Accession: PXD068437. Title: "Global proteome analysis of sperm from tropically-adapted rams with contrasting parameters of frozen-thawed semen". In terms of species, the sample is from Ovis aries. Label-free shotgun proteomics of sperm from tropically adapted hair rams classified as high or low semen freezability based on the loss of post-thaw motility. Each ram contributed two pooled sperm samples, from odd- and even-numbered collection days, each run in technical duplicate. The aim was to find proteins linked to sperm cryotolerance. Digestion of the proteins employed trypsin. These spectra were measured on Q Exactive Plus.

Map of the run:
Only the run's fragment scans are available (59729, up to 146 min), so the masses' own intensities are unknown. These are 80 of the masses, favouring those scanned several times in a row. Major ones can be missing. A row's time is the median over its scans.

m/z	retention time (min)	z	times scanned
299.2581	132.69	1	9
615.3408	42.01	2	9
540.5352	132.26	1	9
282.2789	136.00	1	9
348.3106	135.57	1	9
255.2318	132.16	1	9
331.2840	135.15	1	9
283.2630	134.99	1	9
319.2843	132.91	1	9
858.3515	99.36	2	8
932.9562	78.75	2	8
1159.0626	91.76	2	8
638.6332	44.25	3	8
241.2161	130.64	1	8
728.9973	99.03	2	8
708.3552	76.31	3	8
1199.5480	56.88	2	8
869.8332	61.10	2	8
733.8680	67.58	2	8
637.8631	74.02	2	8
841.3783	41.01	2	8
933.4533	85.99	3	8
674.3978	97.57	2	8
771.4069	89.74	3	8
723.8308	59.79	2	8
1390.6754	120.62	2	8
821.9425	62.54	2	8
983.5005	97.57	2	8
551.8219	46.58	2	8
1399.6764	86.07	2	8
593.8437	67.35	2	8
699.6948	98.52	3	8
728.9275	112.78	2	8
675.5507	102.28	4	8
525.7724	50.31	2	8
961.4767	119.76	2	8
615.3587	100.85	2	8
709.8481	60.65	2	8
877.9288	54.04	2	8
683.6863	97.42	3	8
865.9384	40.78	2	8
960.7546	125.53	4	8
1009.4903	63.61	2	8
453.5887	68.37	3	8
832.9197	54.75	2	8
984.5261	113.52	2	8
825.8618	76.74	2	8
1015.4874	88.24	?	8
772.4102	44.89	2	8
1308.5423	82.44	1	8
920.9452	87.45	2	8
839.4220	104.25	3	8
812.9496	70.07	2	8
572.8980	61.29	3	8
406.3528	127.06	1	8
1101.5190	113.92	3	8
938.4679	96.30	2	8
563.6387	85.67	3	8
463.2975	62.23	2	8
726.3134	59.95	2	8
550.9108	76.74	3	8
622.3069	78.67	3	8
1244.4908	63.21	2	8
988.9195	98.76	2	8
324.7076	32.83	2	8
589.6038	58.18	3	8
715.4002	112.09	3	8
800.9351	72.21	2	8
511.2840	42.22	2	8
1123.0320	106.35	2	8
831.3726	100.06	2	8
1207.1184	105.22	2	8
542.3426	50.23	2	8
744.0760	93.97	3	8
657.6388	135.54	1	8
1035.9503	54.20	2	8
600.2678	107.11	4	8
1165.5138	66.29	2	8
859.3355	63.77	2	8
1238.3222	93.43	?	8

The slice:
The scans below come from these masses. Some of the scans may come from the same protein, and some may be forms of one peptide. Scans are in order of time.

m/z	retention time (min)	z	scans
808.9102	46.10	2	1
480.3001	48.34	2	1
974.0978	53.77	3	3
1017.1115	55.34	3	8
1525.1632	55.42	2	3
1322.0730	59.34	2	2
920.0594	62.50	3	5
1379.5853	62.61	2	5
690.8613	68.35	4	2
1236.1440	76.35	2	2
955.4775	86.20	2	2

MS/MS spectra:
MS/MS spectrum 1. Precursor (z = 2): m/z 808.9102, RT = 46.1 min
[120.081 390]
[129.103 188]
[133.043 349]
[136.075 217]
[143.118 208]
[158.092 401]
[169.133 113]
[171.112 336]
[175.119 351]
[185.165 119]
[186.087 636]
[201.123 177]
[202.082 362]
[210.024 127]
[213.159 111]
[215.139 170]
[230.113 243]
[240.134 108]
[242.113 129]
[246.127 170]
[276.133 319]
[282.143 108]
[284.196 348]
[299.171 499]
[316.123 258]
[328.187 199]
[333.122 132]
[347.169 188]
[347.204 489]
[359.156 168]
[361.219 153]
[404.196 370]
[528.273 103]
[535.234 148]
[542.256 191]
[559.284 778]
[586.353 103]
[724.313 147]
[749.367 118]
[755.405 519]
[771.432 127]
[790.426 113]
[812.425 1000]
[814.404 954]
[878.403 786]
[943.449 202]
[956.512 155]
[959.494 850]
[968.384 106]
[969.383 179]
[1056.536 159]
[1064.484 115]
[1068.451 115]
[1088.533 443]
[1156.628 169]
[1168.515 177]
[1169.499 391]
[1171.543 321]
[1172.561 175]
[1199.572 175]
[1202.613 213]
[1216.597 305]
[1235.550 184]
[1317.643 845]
First choice: SNNVGPVTVTIMPC[Carbamidomethyl]K (0.90)
Protein: Uncharacterized protein (IL36G, A0AC11EUF4)
Peak assignments:
404.196  y3
535.234  y4
749.367  y6
1202.613  y11
202.082  b2
316.123  b3
129.103  y1-H2O
133.043  imm(C(cam))
Likely interfering peptide: NAITQEFGPVPDTAR/2 at m/z 808.41, with y1 175.119, b2 186.087, b3 299.171, y3 347.204, b5 528.273, y5 559.284, y7 755.405, y8 812.425, y9 959.494, y10 1088.533, y11 1216.597, y12 1317.643

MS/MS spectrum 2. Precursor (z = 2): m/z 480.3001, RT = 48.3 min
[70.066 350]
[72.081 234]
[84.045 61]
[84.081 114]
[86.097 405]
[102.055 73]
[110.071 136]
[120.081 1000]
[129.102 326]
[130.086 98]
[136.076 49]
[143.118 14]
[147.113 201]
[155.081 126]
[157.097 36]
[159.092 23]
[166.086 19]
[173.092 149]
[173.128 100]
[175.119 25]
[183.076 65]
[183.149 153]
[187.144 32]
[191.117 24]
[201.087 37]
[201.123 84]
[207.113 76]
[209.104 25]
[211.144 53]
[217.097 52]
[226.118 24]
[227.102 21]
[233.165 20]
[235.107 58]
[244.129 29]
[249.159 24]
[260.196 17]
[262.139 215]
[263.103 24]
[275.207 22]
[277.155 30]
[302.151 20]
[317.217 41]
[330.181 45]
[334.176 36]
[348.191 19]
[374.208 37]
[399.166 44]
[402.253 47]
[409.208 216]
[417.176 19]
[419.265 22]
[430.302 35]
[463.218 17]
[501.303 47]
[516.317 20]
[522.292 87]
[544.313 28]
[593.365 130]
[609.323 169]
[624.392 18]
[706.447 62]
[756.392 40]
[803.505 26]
First choice: GVPIYLGIK (0.99)
Protein: Uncharacterized protein (IL36G, A0AC11EUF4)
Peak assignments:
147.113  y1
260.196  y2
317.217  y3
430.302  y4
593.365  y5
706.447  y6
803.505  y7
402.253  y7²⁺
157.097  b2
130.086  y1-NH3
129.102  a2
334.176  int. YLG
374.208  int. PIY
544.313  int. PIYLG
70.066  imm(P)
72.081  imm(V)
84.081  imm(K-NH3)
86.097  imm(L/I)
136.076  imm(Y)
Likely interfering peptide: EAFSLFDK/2 at m/z 478.74, with b2 201.087, y2 262.139, y3 409.208, y4 522.292, y5 609.323, y6 756.392

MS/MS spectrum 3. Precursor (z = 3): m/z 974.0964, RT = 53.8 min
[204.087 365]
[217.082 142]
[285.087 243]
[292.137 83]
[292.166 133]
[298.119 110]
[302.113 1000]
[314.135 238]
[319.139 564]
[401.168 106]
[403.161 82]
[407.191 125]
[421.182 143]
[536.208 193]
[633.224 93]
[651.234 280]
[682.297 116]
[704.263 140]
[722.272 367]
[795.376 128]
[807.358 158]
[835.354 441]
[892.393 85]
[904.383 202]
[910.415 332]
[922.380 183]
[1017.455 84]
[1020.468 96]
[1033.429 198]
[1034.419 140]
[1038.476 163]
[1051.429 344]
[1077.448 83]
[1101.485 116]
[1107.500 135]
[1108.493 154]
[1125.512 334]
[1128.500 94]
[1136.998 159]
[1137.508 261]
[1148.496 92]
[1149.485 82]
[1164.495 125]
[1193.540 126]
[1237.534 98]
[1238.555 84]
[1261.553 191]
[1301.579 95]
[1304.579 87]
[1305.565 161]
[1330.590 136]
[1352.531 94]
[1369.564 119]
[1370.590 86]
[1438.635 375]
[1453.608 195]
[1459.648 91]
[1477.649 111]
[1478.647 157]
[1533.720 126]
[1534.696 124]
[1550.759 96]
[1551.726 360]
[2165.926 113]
First choice: YKDSTSLDQSPTDIPGHEDDALSEWN (0.99)
Protein: Sperm acrosome associated 1 (SPACA1, A0AC11BMB8)
Peak assignments:
319.139  y2
1369.564  y12
292.166  b2
407.191  b3
682.297  b6
795.376  b7
910.415  b8
1038.476  b9
1125.512  b10
1438.635  b13
1551.726  b14
1101.485  b20²⁺
1136.998  b21²⁺
1193.540  b22²⁺
1301.579  b24²⁺
302.113  y2-NH3
1352.531  y12-NH3
1370.590  y25-NH3²⁺
892.393  b8-H2O
1020.468  b9-H2O
1107.500  b10-H2O
1108.493  b10-NH3
1533.720  b14-H2O
1534.696  b14-NH3
1128.500  b21-NH3²⁺
217.082  int. TD
314.135  int. PTD
401.168  int. SPTD
403.161  int. SEW
421.182  int. PGHE
536.208  int. PGHED
651.234  int. PGHEDD
1137.508  b21²⁺ isotope

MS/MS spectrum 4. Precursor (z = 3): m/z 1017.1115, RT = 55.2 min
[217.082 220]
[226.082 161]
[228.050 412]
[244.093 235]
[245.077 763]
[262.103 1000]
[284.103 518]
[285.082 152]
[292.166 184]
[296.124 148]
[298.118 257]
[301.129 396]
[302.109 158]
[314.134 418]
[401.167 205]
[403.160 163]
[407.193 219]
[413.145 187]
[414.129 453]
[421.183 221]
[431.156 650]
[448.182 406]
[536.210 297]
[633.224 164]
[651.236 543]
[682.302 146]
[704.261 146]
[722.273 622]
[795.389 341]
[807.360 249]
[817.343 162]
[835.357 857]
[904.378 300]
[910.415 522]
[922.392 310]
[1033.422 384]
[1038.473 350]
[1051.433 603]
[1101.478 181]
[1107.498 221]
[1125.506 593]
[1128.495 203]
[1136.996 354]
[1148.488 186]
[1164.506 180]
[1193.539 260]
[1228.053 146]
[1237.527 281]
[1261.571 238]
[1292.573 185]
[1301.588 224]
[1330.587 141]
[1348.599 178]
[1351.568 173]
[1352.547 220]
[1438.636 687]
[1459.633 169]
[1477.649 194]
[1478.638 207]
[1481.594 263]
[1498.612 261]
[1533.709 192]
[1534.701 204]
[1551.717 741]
Relative to scan 3, the neutral mass is about 129.05 Da heavier. The peaks in common include scan 3's b8, b9, b10, b13, b14, b20²⁺, b21²⁺ and b22²⁺. Moved by the same mass: scan 3's y2 to 448.182 (y3 here), y12 to 1498.612 (y13 here).
First choice: YKDSTSLDQSPTDIPGHEDDALSEWNE (0.99)
Protein: Sperm acrosome associated 1 (SPACA1, A0AC11BMB8)
Peak assignments:
262.103  y2
448.182  y3
1498.612  y13
292.166  b2
407.193  b3
682.302  b6
795.389  b7
910.415  b8
1038.473  b9
1125.506  b10
1438.636  b13
1551.717  b14
1101.478  b20²⁺
1136.996  b21²⁺
1193.539  b22²⁺
244.093  y2-H2O
245.077  y2-NH3
431.156  y3-NH3
1481.594  y13-NH3
1107.498  b10-H2O
1533.709  b14-H2O
1534.701  b14-NH3
1292.573  b24-H2O²⁺
217.082  int. TD
296.124  int. PTD-H2O
301.129  int. WN
314.134  int. PTD
401.167  int. SPTD
403.160  int. SEW
421.183  int. PGHE
536.210  int. PGHED
651.236  int. PGHEDD

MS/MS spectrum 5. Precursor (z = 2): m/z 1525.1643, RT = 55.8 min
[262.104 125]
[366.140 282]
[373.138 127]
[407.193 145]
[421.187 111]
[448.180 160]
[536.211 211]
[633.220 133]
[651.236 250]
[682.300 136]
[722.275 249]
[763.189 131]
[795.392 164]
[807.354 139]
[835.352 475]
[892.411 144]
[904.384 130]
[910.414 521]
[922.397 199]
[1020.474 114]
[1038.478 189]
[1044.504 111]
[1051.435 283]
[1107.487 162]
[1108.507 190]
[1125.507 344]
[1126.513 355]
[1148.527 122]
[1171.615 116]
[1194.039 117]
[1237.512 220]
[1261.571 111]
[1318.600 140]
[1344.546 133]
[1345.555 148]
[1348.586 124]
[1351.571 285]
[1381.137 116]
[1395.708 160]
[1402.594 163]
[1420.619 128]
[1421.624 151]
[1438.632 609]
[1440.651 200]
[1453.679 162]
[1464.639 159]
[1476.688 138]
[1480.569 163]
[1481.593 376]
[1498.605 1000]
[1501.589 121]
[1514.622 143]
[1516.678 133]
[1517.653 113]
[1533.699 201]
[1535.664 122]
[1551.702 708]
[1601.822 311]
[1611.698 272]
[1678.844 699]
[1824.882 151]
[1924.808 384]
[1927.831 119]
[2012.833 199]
The same neutral mass as scan 4, at another charge. The peaks in common include that scan's b8, b9, b10, b13, b14, y2, y3 and y13.
First choice: YKDSTSLDQSPTDIPGHEDDALSEWNE (0.90)
Protein: Sperm acrosome associated 1 (SPACA1, A0AC11BMB8)
Peak assignments:
262.104  y2
448.180  y3
1344.546  y11
1498.605  y13
1611.698  y14
1924.808  y17
407.193  b3
682.300  b6
795.392  b7
910.414  b8
1038.478  b9
1125.507  b10
1438.632  b13
1551.702  b14
1480.569  y13-H2O
1481.593  y13-NH3
892.411  b8-H2O
1020.474  b9-H2O
1107.487  b10-H2O
1420.619  b13-H2O
1421.624  b13-NH3
1533.699  b14-H2O
1516.678  parent-NH3²⁺
536.211  int. PGHED
651.236  int. PGHEDD
1126.513  b10 isotope
1345.555  y11 isotope

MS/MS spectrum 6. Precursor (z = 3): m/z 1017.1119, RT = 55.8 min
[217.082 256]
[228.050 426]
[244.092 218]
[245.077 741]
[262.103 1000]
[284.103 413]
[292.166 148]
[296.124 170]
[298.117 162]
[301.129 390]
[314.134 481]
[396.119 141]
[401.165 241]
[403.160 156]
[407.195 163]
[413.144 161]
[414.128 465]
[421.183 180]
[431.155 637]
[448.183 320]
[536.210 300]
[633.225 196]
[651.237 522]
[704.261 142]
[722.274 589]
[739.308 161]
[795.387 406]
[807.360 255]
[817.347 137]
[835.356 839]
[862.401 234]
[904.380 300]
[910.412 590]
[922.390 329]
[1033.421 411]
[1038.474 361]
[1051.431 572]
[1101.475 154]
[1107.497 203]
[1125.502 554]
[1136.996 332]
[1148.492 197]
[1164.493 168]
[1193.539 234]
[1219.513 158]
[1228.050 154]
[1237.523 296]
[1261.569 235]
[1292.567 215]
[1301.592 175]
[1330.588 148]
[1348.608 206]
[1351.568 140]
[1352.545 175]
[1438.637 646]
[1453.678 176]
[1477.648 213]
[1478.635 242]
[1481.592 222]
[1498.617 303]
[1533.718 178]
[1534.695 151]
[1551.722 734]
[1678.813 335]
The same neutral mass as scan 5, in a different charge state and at about the same time. Recurring here: scan 5's b8, b9, b10, b13, b14, y2, y3 and y13.
First choice: YKDSTSLDQSPTDIPGHEDDALSEWNE (0.99)
Protein: Sperm acrosome associated 1 (SPACA1, A0AC11BMB8)
Peak assignments:
262.103  y2
448.183  y3
1498.617  y13
292.166  b2
407.195  b3
795.387  b7
910.412  b8
1038.474  b9
1125.502  b10
1438.637  b13
1551.722  b14
1101.475  b20²⁺
1136.996  b21²⁺
1193.539  b22²⁺
1301.592  b24²⁺
244.092  y2-H2O
245.077  y2-NH3
431.155  y3-NH3
1481.592  y13-NH3
1219.513  y22-NH3²⁺
1107.497  b10-H2O
1533.718  b14-H2O
1534.695  b14-NH3
1292.567  b24-H2O²⁺
217.082  int. TD
296.124  int. PTD-H2O
301.129  int. WN
314.134  int. PTD
401.165  int. SPTD
403.160  int. SEW
421.183  int. PGHE
536.210  int. PGHED
651.237  int. PGHEDD

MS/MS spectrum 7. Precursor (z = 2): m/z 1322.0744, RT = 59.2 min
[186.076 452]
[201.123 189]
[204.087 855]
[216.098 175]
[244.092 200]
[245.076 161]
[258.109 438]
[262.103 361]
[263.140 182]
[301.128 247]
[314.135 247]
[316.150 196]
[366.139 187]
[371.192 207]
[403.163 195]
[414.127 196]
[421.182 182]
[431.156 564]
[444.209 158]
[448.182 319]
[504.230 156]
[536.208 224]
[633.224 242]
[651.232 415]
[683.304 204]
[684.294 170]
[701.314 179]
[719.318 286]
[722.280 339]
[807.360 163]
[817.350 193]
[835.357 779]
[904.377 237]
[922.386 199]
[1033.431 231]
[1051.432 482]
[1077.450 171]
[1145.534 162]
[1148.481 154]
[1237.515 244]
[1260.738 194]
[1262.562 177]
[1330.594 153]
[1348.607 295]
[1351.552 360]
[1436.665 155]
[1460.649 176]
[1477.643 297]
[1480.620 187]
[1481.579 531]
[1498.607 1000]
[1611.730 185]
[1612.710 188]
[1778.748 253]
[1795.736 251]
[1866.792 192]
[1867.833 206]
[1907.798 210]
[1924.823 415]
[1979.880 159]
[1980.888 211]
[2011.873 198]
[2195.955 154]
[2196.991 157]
Relative to scan 4, this peptide measures about 406.18 Da lighter. Shared peaks include scan 4's y2, y3 and y13. Moved by the same mass: scan 4's b8 to 504.230 (b5 here), b10 to 719.318 (b7 here), b14 to 1145.534 (b11 here).
First choice: STSLDQSPTDIPGHEDDALSEWNE (0.90)
Protein: Sperm acrosome associated 1 (SPACA1, A0AC11BMB8)
Peak assignments:
262.103  y2
448.182  y3
1498.607  y13
1924.823  y17
504.230  b5
719.318  b7
1145.534  b11
1436.665  b14
1866.792  b18
1979.880  b19
2195.955  b21
244.092  y2-H2O
245.076  y2-NH3
431.156  y3-NH3
1481.579  y13-NH3
1907.798  y17-NH3
258.109  b3-H2O
371.192  b4-H2O
701.314  b7-H2O
1778.748  b17-NH3
314.135  int. PTD
316.150  int. SLD
403.163  int. SEW
421.182  int. PGHE
444.209  int. SLDQ
536.208  int. PGHED
651.232  int. PGHEDD
1980.888  b19 isotope

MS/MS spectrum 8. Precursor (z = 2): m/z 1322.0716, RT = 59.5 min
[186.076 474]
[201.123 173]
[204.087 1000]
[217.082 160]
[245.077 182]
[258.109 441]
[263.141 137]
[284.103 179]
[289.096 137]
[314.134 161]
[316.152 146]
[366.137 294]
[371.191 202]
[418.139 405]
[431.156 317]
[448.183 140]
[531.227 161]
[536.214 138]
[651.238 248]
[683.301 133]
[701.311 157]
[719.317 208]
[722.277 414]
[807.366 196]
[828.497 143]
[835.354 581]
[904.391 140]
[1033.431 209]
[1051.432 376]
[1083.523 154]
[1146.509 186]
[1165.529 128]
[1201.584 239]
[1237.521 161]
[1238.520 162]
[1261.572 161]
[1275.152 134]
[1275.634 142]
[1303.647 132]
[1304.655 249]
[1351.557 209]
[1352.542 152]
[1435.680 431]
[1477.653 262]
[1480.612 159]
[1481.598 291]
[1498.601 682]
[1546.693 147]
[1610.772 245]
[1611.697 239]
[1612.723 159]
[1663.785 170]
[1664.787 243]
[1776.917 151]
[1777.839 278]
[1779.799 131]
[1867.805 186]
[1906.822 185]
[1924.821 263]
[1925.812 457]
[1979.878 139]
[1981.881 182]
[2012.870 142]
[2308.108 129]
Same precursor as scan 7 and at about the same time. Recurring here: that scan's b7, b19, y3, y13 and y17.
First choice: STSLDQSPTDIPGHEDDALSEWNE (0.60)
Protein: Sperm acrosome associated 1 (SPACA1, A0AC11BMB8), if the peptide is right
Peak assignments:
448.183  y3
1498.601  y13
1611.697  y14
1924.821  y17
719.317  b7
1979.878  b19
245.077  y2-NH3
431.156  y3-NH3
1480.612  y13-H2O
1481.598  y13-NH3
1906.822  y17-H2O
258.109  b3-H2O
371.191  b4-H2O
701.311  b7-H2O
314.134  int. PTD
316.152  int. SLD
651.238  int. PGHEDD
1925.812  y17 isotope

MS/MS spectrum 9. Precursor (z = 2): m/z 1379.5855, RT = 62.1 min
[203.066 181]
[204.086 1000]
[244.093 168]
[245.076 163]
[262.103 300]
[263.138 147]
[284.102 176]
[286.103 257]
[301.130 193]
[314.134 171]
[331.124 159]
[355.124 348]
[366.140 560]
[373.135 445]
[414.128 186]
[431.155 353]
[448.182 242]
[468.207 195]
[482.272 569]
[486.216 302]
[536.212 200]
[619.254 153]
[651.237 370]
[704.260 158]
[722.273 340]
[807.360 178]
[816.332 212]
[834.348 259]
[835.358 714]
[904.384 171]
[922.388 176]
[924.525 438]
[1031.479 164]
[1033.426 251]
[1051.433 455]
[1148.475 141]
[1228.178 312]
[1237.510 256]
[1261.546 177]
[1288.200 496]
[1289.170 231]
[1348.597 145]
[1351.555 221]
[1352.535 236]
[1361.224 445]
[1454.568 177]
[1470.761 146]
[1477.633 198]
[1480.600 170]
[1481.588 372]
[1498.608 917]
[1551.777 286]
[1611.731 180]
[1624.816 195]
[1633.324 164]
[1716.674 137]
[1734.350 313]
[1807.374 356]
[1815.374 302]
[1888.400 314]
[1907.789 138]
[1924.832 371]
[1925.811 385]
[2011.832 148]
Relative to scan 7, this peptide measures about 115.02 Da heavier. Recurring here: that scan's y2, y3, y13 and y17. Shifted by that mass: scan 7's b5 to 619.254 (b6 here), b7 to 834.348 (b8 here).
First choice: DSTSLDQSPTDIPGHEDDALSEWNE (0.90)
Protein: Sperm acrosome associated 1 (SPACA1, A0AC11BMB8)
Peak assignments:
262.103  y2
448.182  y3
1498.608  y13
1924.832  y17
2011.832  y18
203.066  b2
619.254  b6
834.348  b8
244.093  y2-H2O
245.076  y2-NH3
431.155  y3-NH3
1480.600  y13-H2O
1481.588  y13-NH3
1907.789  y17-NH3
286.103  b3-H2O
373.135  b4-H2O
486.216  b5-H2O
816.332  b8-H2O
314.134  int. PTD
331.124  int. DQS
536.212  int. PGHED
651.237  int. PGHEDD

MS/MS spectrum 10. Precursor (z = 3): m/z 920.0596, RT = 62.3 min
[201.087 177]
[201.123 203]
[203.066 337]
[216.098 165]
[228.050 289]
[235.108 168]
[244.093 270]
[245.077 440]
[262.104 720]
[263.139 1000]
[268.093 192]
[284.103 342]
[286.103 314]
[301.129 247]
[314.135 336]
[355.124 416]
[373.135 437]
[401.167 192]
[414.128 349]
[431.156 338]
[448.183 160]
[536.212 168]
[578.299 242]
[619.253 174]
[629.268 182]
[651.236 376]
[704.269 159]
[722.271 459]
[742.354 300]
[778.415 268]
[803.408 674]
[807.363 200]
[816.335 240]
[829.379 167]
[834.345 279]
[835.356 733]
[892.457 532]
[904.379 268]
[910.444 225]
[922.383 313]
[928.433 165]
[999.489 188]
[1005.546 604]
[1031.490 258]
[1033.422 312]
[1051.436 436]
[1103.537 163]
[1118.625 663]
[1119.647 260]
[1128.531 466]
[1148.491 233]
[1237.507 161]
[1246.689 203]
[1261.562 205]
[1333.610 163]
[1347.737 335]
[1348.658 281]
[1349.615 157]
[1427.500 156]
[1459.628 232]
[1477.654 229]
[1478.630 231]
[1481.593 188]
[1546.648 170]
Same neutral mass as scan 9, at another charge and at about the same time. The peaks in common include that scan's b2, b6, b8, y2 and y3.
First choice: DSTSLDQSPTDIPGHEDDALSEWNE (0.60)
Protein: Sperm acrosome associated 1 (SPACA1, A0AC11BMB8), if the peptide is right
Peak assignments:
262.104  y2
448.183  y3
203.066  b2
619.253  b6
834.345  b8
244.093  y2-H2O
245.077  y2-NH3
431.156  y3-NH3
1481.593  y13-NH3
286.103  b3-H2O
373.135  b4-H2O
816.335  b8-H2O
Likely interfering peptide: GTGEM[Oxidation]TQLLNSLC[Carbamidomethyl]TAVK/2 at m/z 919.95, with b3 216.098, y5 578.299, y7 778.415, y8 892.457, y10 1118.625, y11 1246.689, y12 1347.737

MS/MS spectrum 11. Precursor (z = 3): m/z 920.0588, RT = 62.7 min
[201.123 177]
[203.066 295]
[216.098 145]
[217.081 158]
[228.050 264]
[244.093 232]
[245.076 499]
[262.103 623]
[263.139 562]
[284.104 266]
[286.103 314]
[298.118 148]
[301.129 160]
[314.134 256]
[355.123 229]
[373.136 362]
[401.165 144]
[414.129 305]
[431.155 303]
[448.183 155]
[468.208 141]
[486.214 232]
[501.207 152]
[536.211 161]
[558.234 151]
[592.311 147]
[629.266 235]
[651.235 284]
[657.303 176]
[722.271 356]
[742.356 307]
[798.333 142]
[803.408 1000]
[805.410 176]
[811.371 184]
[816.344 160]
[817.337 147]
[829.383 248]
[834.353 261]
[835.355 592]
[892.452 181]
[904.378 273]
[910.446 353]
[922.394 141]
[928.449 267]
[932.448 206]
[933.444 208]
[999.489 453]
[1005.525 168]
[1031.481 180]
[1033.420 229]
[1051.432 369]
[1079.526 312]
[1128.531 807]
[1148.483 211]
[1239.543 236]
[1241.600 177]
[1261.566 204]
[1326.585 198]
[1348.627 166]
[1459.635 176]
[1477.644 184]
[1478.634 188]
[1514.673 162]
Same neutral mass as scan 9, at another charge. The peaks in common include that scan's b2, b8, y2 and y3.
First choice: DSTSLDQSPTDIPGHEDDALSEWNE (0.60)
Protein: Sperm acrosome associated 1 (SPACA1, A0AC11BMB8), if the peptide is right
Peak assignments:
262.103  y2
448.183  y3
203.066  b2
834.353  b8
244.093  y2-H2O
245.076  y2-NH3
431.155  y3-NH3
286.103  b3-H2O
373.136  b4-H2O
486.214  b5-H2O
816.344  b8-H2O
817.337  b8-NH3
314.134  int. PTD
401.165  int. SPTD
536.211  int. PGHED
651.235  int. PGHEDD

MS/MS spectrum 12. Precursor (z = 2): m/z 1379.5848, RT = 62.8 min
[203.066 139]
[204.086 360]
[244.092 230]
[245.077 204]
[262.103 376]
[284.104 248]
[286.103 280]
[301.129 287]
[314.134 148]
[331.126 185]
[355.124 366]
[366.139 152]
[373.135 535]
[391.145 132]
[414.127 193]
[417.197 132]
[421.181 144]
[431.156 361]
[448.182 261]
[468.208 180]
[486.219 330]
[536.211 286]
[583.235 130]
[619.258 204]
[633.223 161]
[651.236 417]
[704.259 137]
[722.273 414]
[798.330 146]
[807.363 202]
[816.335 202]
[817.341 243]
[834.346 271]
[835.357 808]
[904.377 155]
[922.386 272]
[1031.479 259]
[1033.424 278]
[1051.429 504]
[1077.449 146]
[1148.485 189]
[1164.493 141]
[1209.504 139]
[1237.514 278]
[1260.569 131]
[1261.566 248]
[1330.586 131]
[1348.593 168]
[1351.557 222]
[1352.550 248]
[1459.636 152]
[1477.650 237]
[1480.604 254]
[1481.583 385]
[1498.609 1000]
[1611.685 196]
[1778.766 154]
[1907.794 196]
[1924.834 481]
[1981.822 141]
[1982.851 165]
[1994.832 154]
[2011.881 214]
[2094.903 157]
The same precursor as scan 9. Recurring here: that scan's b2, b6, b8, y2, y3, y13 and y17.
First choice: DSTSLDQSPTDIPGHEDDALSEWNE (0.90)
Protein: Sperm acrosome associated 1 (SPACA1, A0AC11BMB8)
Peak assignments:
262.103  y2
448.182  y3
1498.609  y13
1611.685  y14
1924.834  y17
203.066  b2
391.145  b4
619.258  b6
834.346  b8
1260.569  b12
1981.822  b19
2094.903  b20
244.092  y2-H2O
245.077  y2-NH3
431.156  y3-NH3
1480.604  y13-H2O
1481.583  y13-NH3
1907.794  y17-NH3
1994.832  y18-NH3
286.103  b3-H2O
373.135  b4-H2O
486.219  b5-H2O
816.335  b8-H2O
301.129  int. WN
314.134  int. PTD
331.126  int. DQS
417.197  int. TSLD
421.181  int. PGHE
536.211  int. PGHED
651.236  int. PGHEDD

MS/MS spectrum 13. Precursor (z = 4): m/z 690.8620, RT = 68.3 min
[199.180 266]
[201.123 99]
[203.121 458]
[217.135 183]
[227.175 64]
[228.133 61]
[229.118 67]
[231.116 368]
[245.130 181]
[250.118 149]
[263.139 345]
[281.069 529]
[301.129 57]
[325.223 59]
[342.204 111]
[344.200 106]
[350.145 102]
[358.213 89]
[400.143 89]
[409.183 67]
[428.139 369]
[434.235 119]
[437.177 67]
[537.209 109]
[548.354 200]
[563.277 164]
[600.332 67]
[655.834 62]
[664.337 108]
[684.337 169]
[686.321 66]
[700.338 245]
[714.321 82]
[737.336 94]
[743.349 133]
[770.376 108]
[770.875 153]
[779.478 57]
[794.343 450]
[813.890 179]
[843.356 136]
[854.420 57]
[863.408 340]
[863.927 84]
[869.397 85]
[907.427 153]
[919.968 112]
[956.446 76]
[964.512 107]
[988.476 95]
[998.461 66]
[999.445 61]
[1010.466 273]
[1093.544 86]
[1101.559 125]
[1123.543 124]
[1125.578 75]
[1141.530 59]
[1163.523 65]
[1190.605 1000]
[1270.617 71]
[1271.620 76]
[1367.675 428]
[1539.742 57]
First choice: ILDLYNHAEPVKPFLFYHETTGR (0.90)
Protein: Uncharacterized protein (IL36G, A0AC11EUF4)
Peak assignments:
434.235  y4
563.277  y5
700.338  y6
863.408  y7
1010.466  y8
1123.543  y9
1270.617  y10
1367.675  y11
684.337  y11²⁺
227.175  b2
342.204  b3
600.332  b5-H2O
199.180  a2
325.223  int. PVK
358.213  int. PFL
1271.620  y10 isotope

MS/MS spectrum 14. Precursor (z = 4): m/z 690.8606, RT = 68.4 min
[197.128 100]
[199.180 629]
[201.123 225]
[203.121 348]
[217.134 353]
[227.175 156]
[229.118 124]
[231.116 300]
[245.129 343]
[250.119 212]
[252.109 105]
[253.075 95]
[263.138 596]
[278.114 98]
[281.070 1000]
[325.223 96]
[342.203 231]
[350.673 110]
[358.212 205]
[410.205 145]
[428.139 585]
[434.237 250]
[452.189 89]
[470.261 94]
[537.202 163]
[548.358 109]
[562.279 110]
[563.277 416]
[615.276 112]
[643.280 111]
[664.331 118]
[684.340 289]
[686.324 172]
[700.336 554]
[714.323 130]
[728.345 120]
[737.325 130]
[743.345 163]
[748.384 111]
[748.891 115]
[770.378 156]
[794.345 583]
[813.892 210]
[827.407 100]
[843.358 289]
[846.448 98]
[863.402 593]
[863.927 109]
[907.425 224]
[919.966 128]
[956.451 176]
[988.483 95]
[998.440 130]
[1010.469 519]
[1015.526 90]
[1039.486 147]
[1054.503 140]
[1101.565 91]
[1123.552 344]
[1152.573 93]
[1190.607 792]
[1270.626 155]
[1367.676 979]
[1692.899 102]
The same precursor as scan 13 and at about the same time. Recurring here: scan 13's y5, y6, y7, y8, y9, y10, y11 and y11²⁺.
First choice: ILDLYNHAEPVKPFLFYHETTGR (0.99)
Protein: Uncharacterized protein (IL36G, A0AC11EUF4)
Peak assignments:
434.237  y4
563.277  y5
700.336  y6
350.673  y6²⁺
863.402  y7
1010.469  y8
1123.552  y9
562.279  y9²⁺
1270.626  y10
1367.676  y11
684.340  y11²⁺
748.384  y12²⁺
846.448  y14²⁺
227.175  b2
342.203  b3
199.180  a2
325.223  int. PVK
358.212  int. PFL
452.189  int. NHAE
748.891  y12²⁺ isotope

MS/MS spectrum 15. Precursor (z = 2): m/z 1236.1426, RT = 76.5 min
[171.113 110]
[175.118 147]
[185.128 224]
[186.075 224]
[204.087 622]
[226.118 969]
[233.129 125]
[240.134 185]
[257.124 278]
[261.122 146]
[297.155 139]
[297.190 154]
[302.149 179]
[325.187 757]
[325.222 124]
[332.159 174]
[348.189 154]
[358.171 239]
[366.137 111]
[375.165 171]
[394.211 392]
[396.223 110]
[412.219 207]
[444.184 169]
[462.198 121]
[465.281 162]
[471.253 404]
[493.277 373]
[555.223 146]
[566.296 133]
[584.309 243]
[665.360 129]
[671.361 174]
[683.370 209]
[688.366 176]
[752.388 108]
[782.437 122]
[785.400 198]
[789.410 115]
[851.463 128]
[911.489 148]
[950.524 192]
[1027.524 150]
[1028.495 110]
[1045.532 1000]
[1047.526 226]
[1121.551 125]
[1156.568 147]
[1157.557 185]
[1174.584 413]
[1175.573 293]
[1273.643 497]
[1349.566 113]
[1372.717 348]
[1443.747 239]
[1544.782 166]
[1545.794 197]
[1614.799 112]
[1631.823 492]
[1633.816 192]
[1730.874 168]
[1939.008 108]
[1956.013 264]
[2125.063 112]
First choice: no reliable match

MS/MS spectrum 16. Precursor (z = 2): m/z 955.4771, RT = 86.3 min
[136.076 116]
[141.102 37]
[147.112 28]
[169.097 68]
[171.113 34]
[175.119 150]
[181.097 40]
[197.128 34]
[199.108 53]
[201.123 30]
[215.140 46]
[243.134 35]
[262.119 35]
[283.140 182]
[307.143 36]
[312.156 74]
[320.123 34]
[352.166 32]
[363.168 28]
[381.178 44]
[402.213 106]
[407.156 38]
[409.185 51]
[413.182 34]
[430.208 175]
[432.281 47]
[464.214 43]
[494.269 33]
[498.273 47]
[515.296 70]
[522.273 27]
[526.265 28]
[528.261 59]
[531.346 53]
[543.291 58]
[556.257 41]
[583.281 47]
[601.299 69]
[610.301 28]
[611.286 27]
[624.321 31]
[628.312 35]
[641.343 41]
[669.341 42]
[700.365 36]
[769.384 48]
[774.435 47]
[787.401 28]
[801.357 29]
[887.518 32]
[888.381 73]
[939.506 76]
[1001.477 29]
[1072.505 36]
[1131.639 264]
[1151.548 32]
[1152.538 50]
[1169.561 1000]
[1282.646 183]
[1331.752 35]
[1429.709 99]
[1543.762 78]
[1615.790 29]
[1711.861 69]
First choice: none found
Part of the spectrum fits: ELSSYSIPFLGADVSVVK/2 at m/z 956.01, with y1 147.112, b2 243.134, y4 432.281, y5 531.346, y8 774.435, y9 887.518, y11 1131.639, y13 1331.752

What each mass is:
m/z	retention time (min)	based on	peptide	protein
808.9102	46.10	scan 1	SNNVGPVTVTIMPC[Carbamidomethyl]K	IL36G
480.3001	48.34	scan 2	GVPIYLGIK	IL36G
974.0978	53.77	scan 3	YKDSTSLDQSPTDIPGHEDDALSEWN	SPACA1
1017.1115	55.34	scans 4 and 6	YKDSTSLDQSPTDIPGHEDDALSEWNE	SPACA1
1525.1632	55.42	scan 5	YKDSTSLDQSPTDIPGHEDDALSEWNE	SPACA1
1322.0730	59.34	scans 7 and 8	STSLDQSPTDIPGHEDDALSEWNE	SPACA1
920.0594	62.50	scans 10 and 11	DSTSLDQSPTDIPGHEDDALSEWNE (uncertain)	SPACA1, if the peptide is right
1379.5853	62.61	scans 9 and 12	DSTSLDQSPTDIPGHEDDALSEWNE	SPACA1
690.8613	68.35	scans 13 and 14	ILDLYNHAEPVKPFLFYHETTGR	IL36G
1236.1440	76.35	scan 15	unknown	-
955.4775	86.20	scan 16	unknown	-

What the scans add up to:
- Scans 1, 2, 13 and 14: 3 peptides of Uncharacterized protein (IL36G, A0AC11EUF4). These scans cover residues 89-103, 113-121 and 145-167 of its 215 residues.
- Scans 3, 4, 5, 6, 7, 9 and 12: 4 peptides of Sperm acrosome associated 1 (SPACA1, A0AC11BMB8). These scans cover residues 273-299 of its 299 residues. Scans 8, 10 and 11 may belong here too.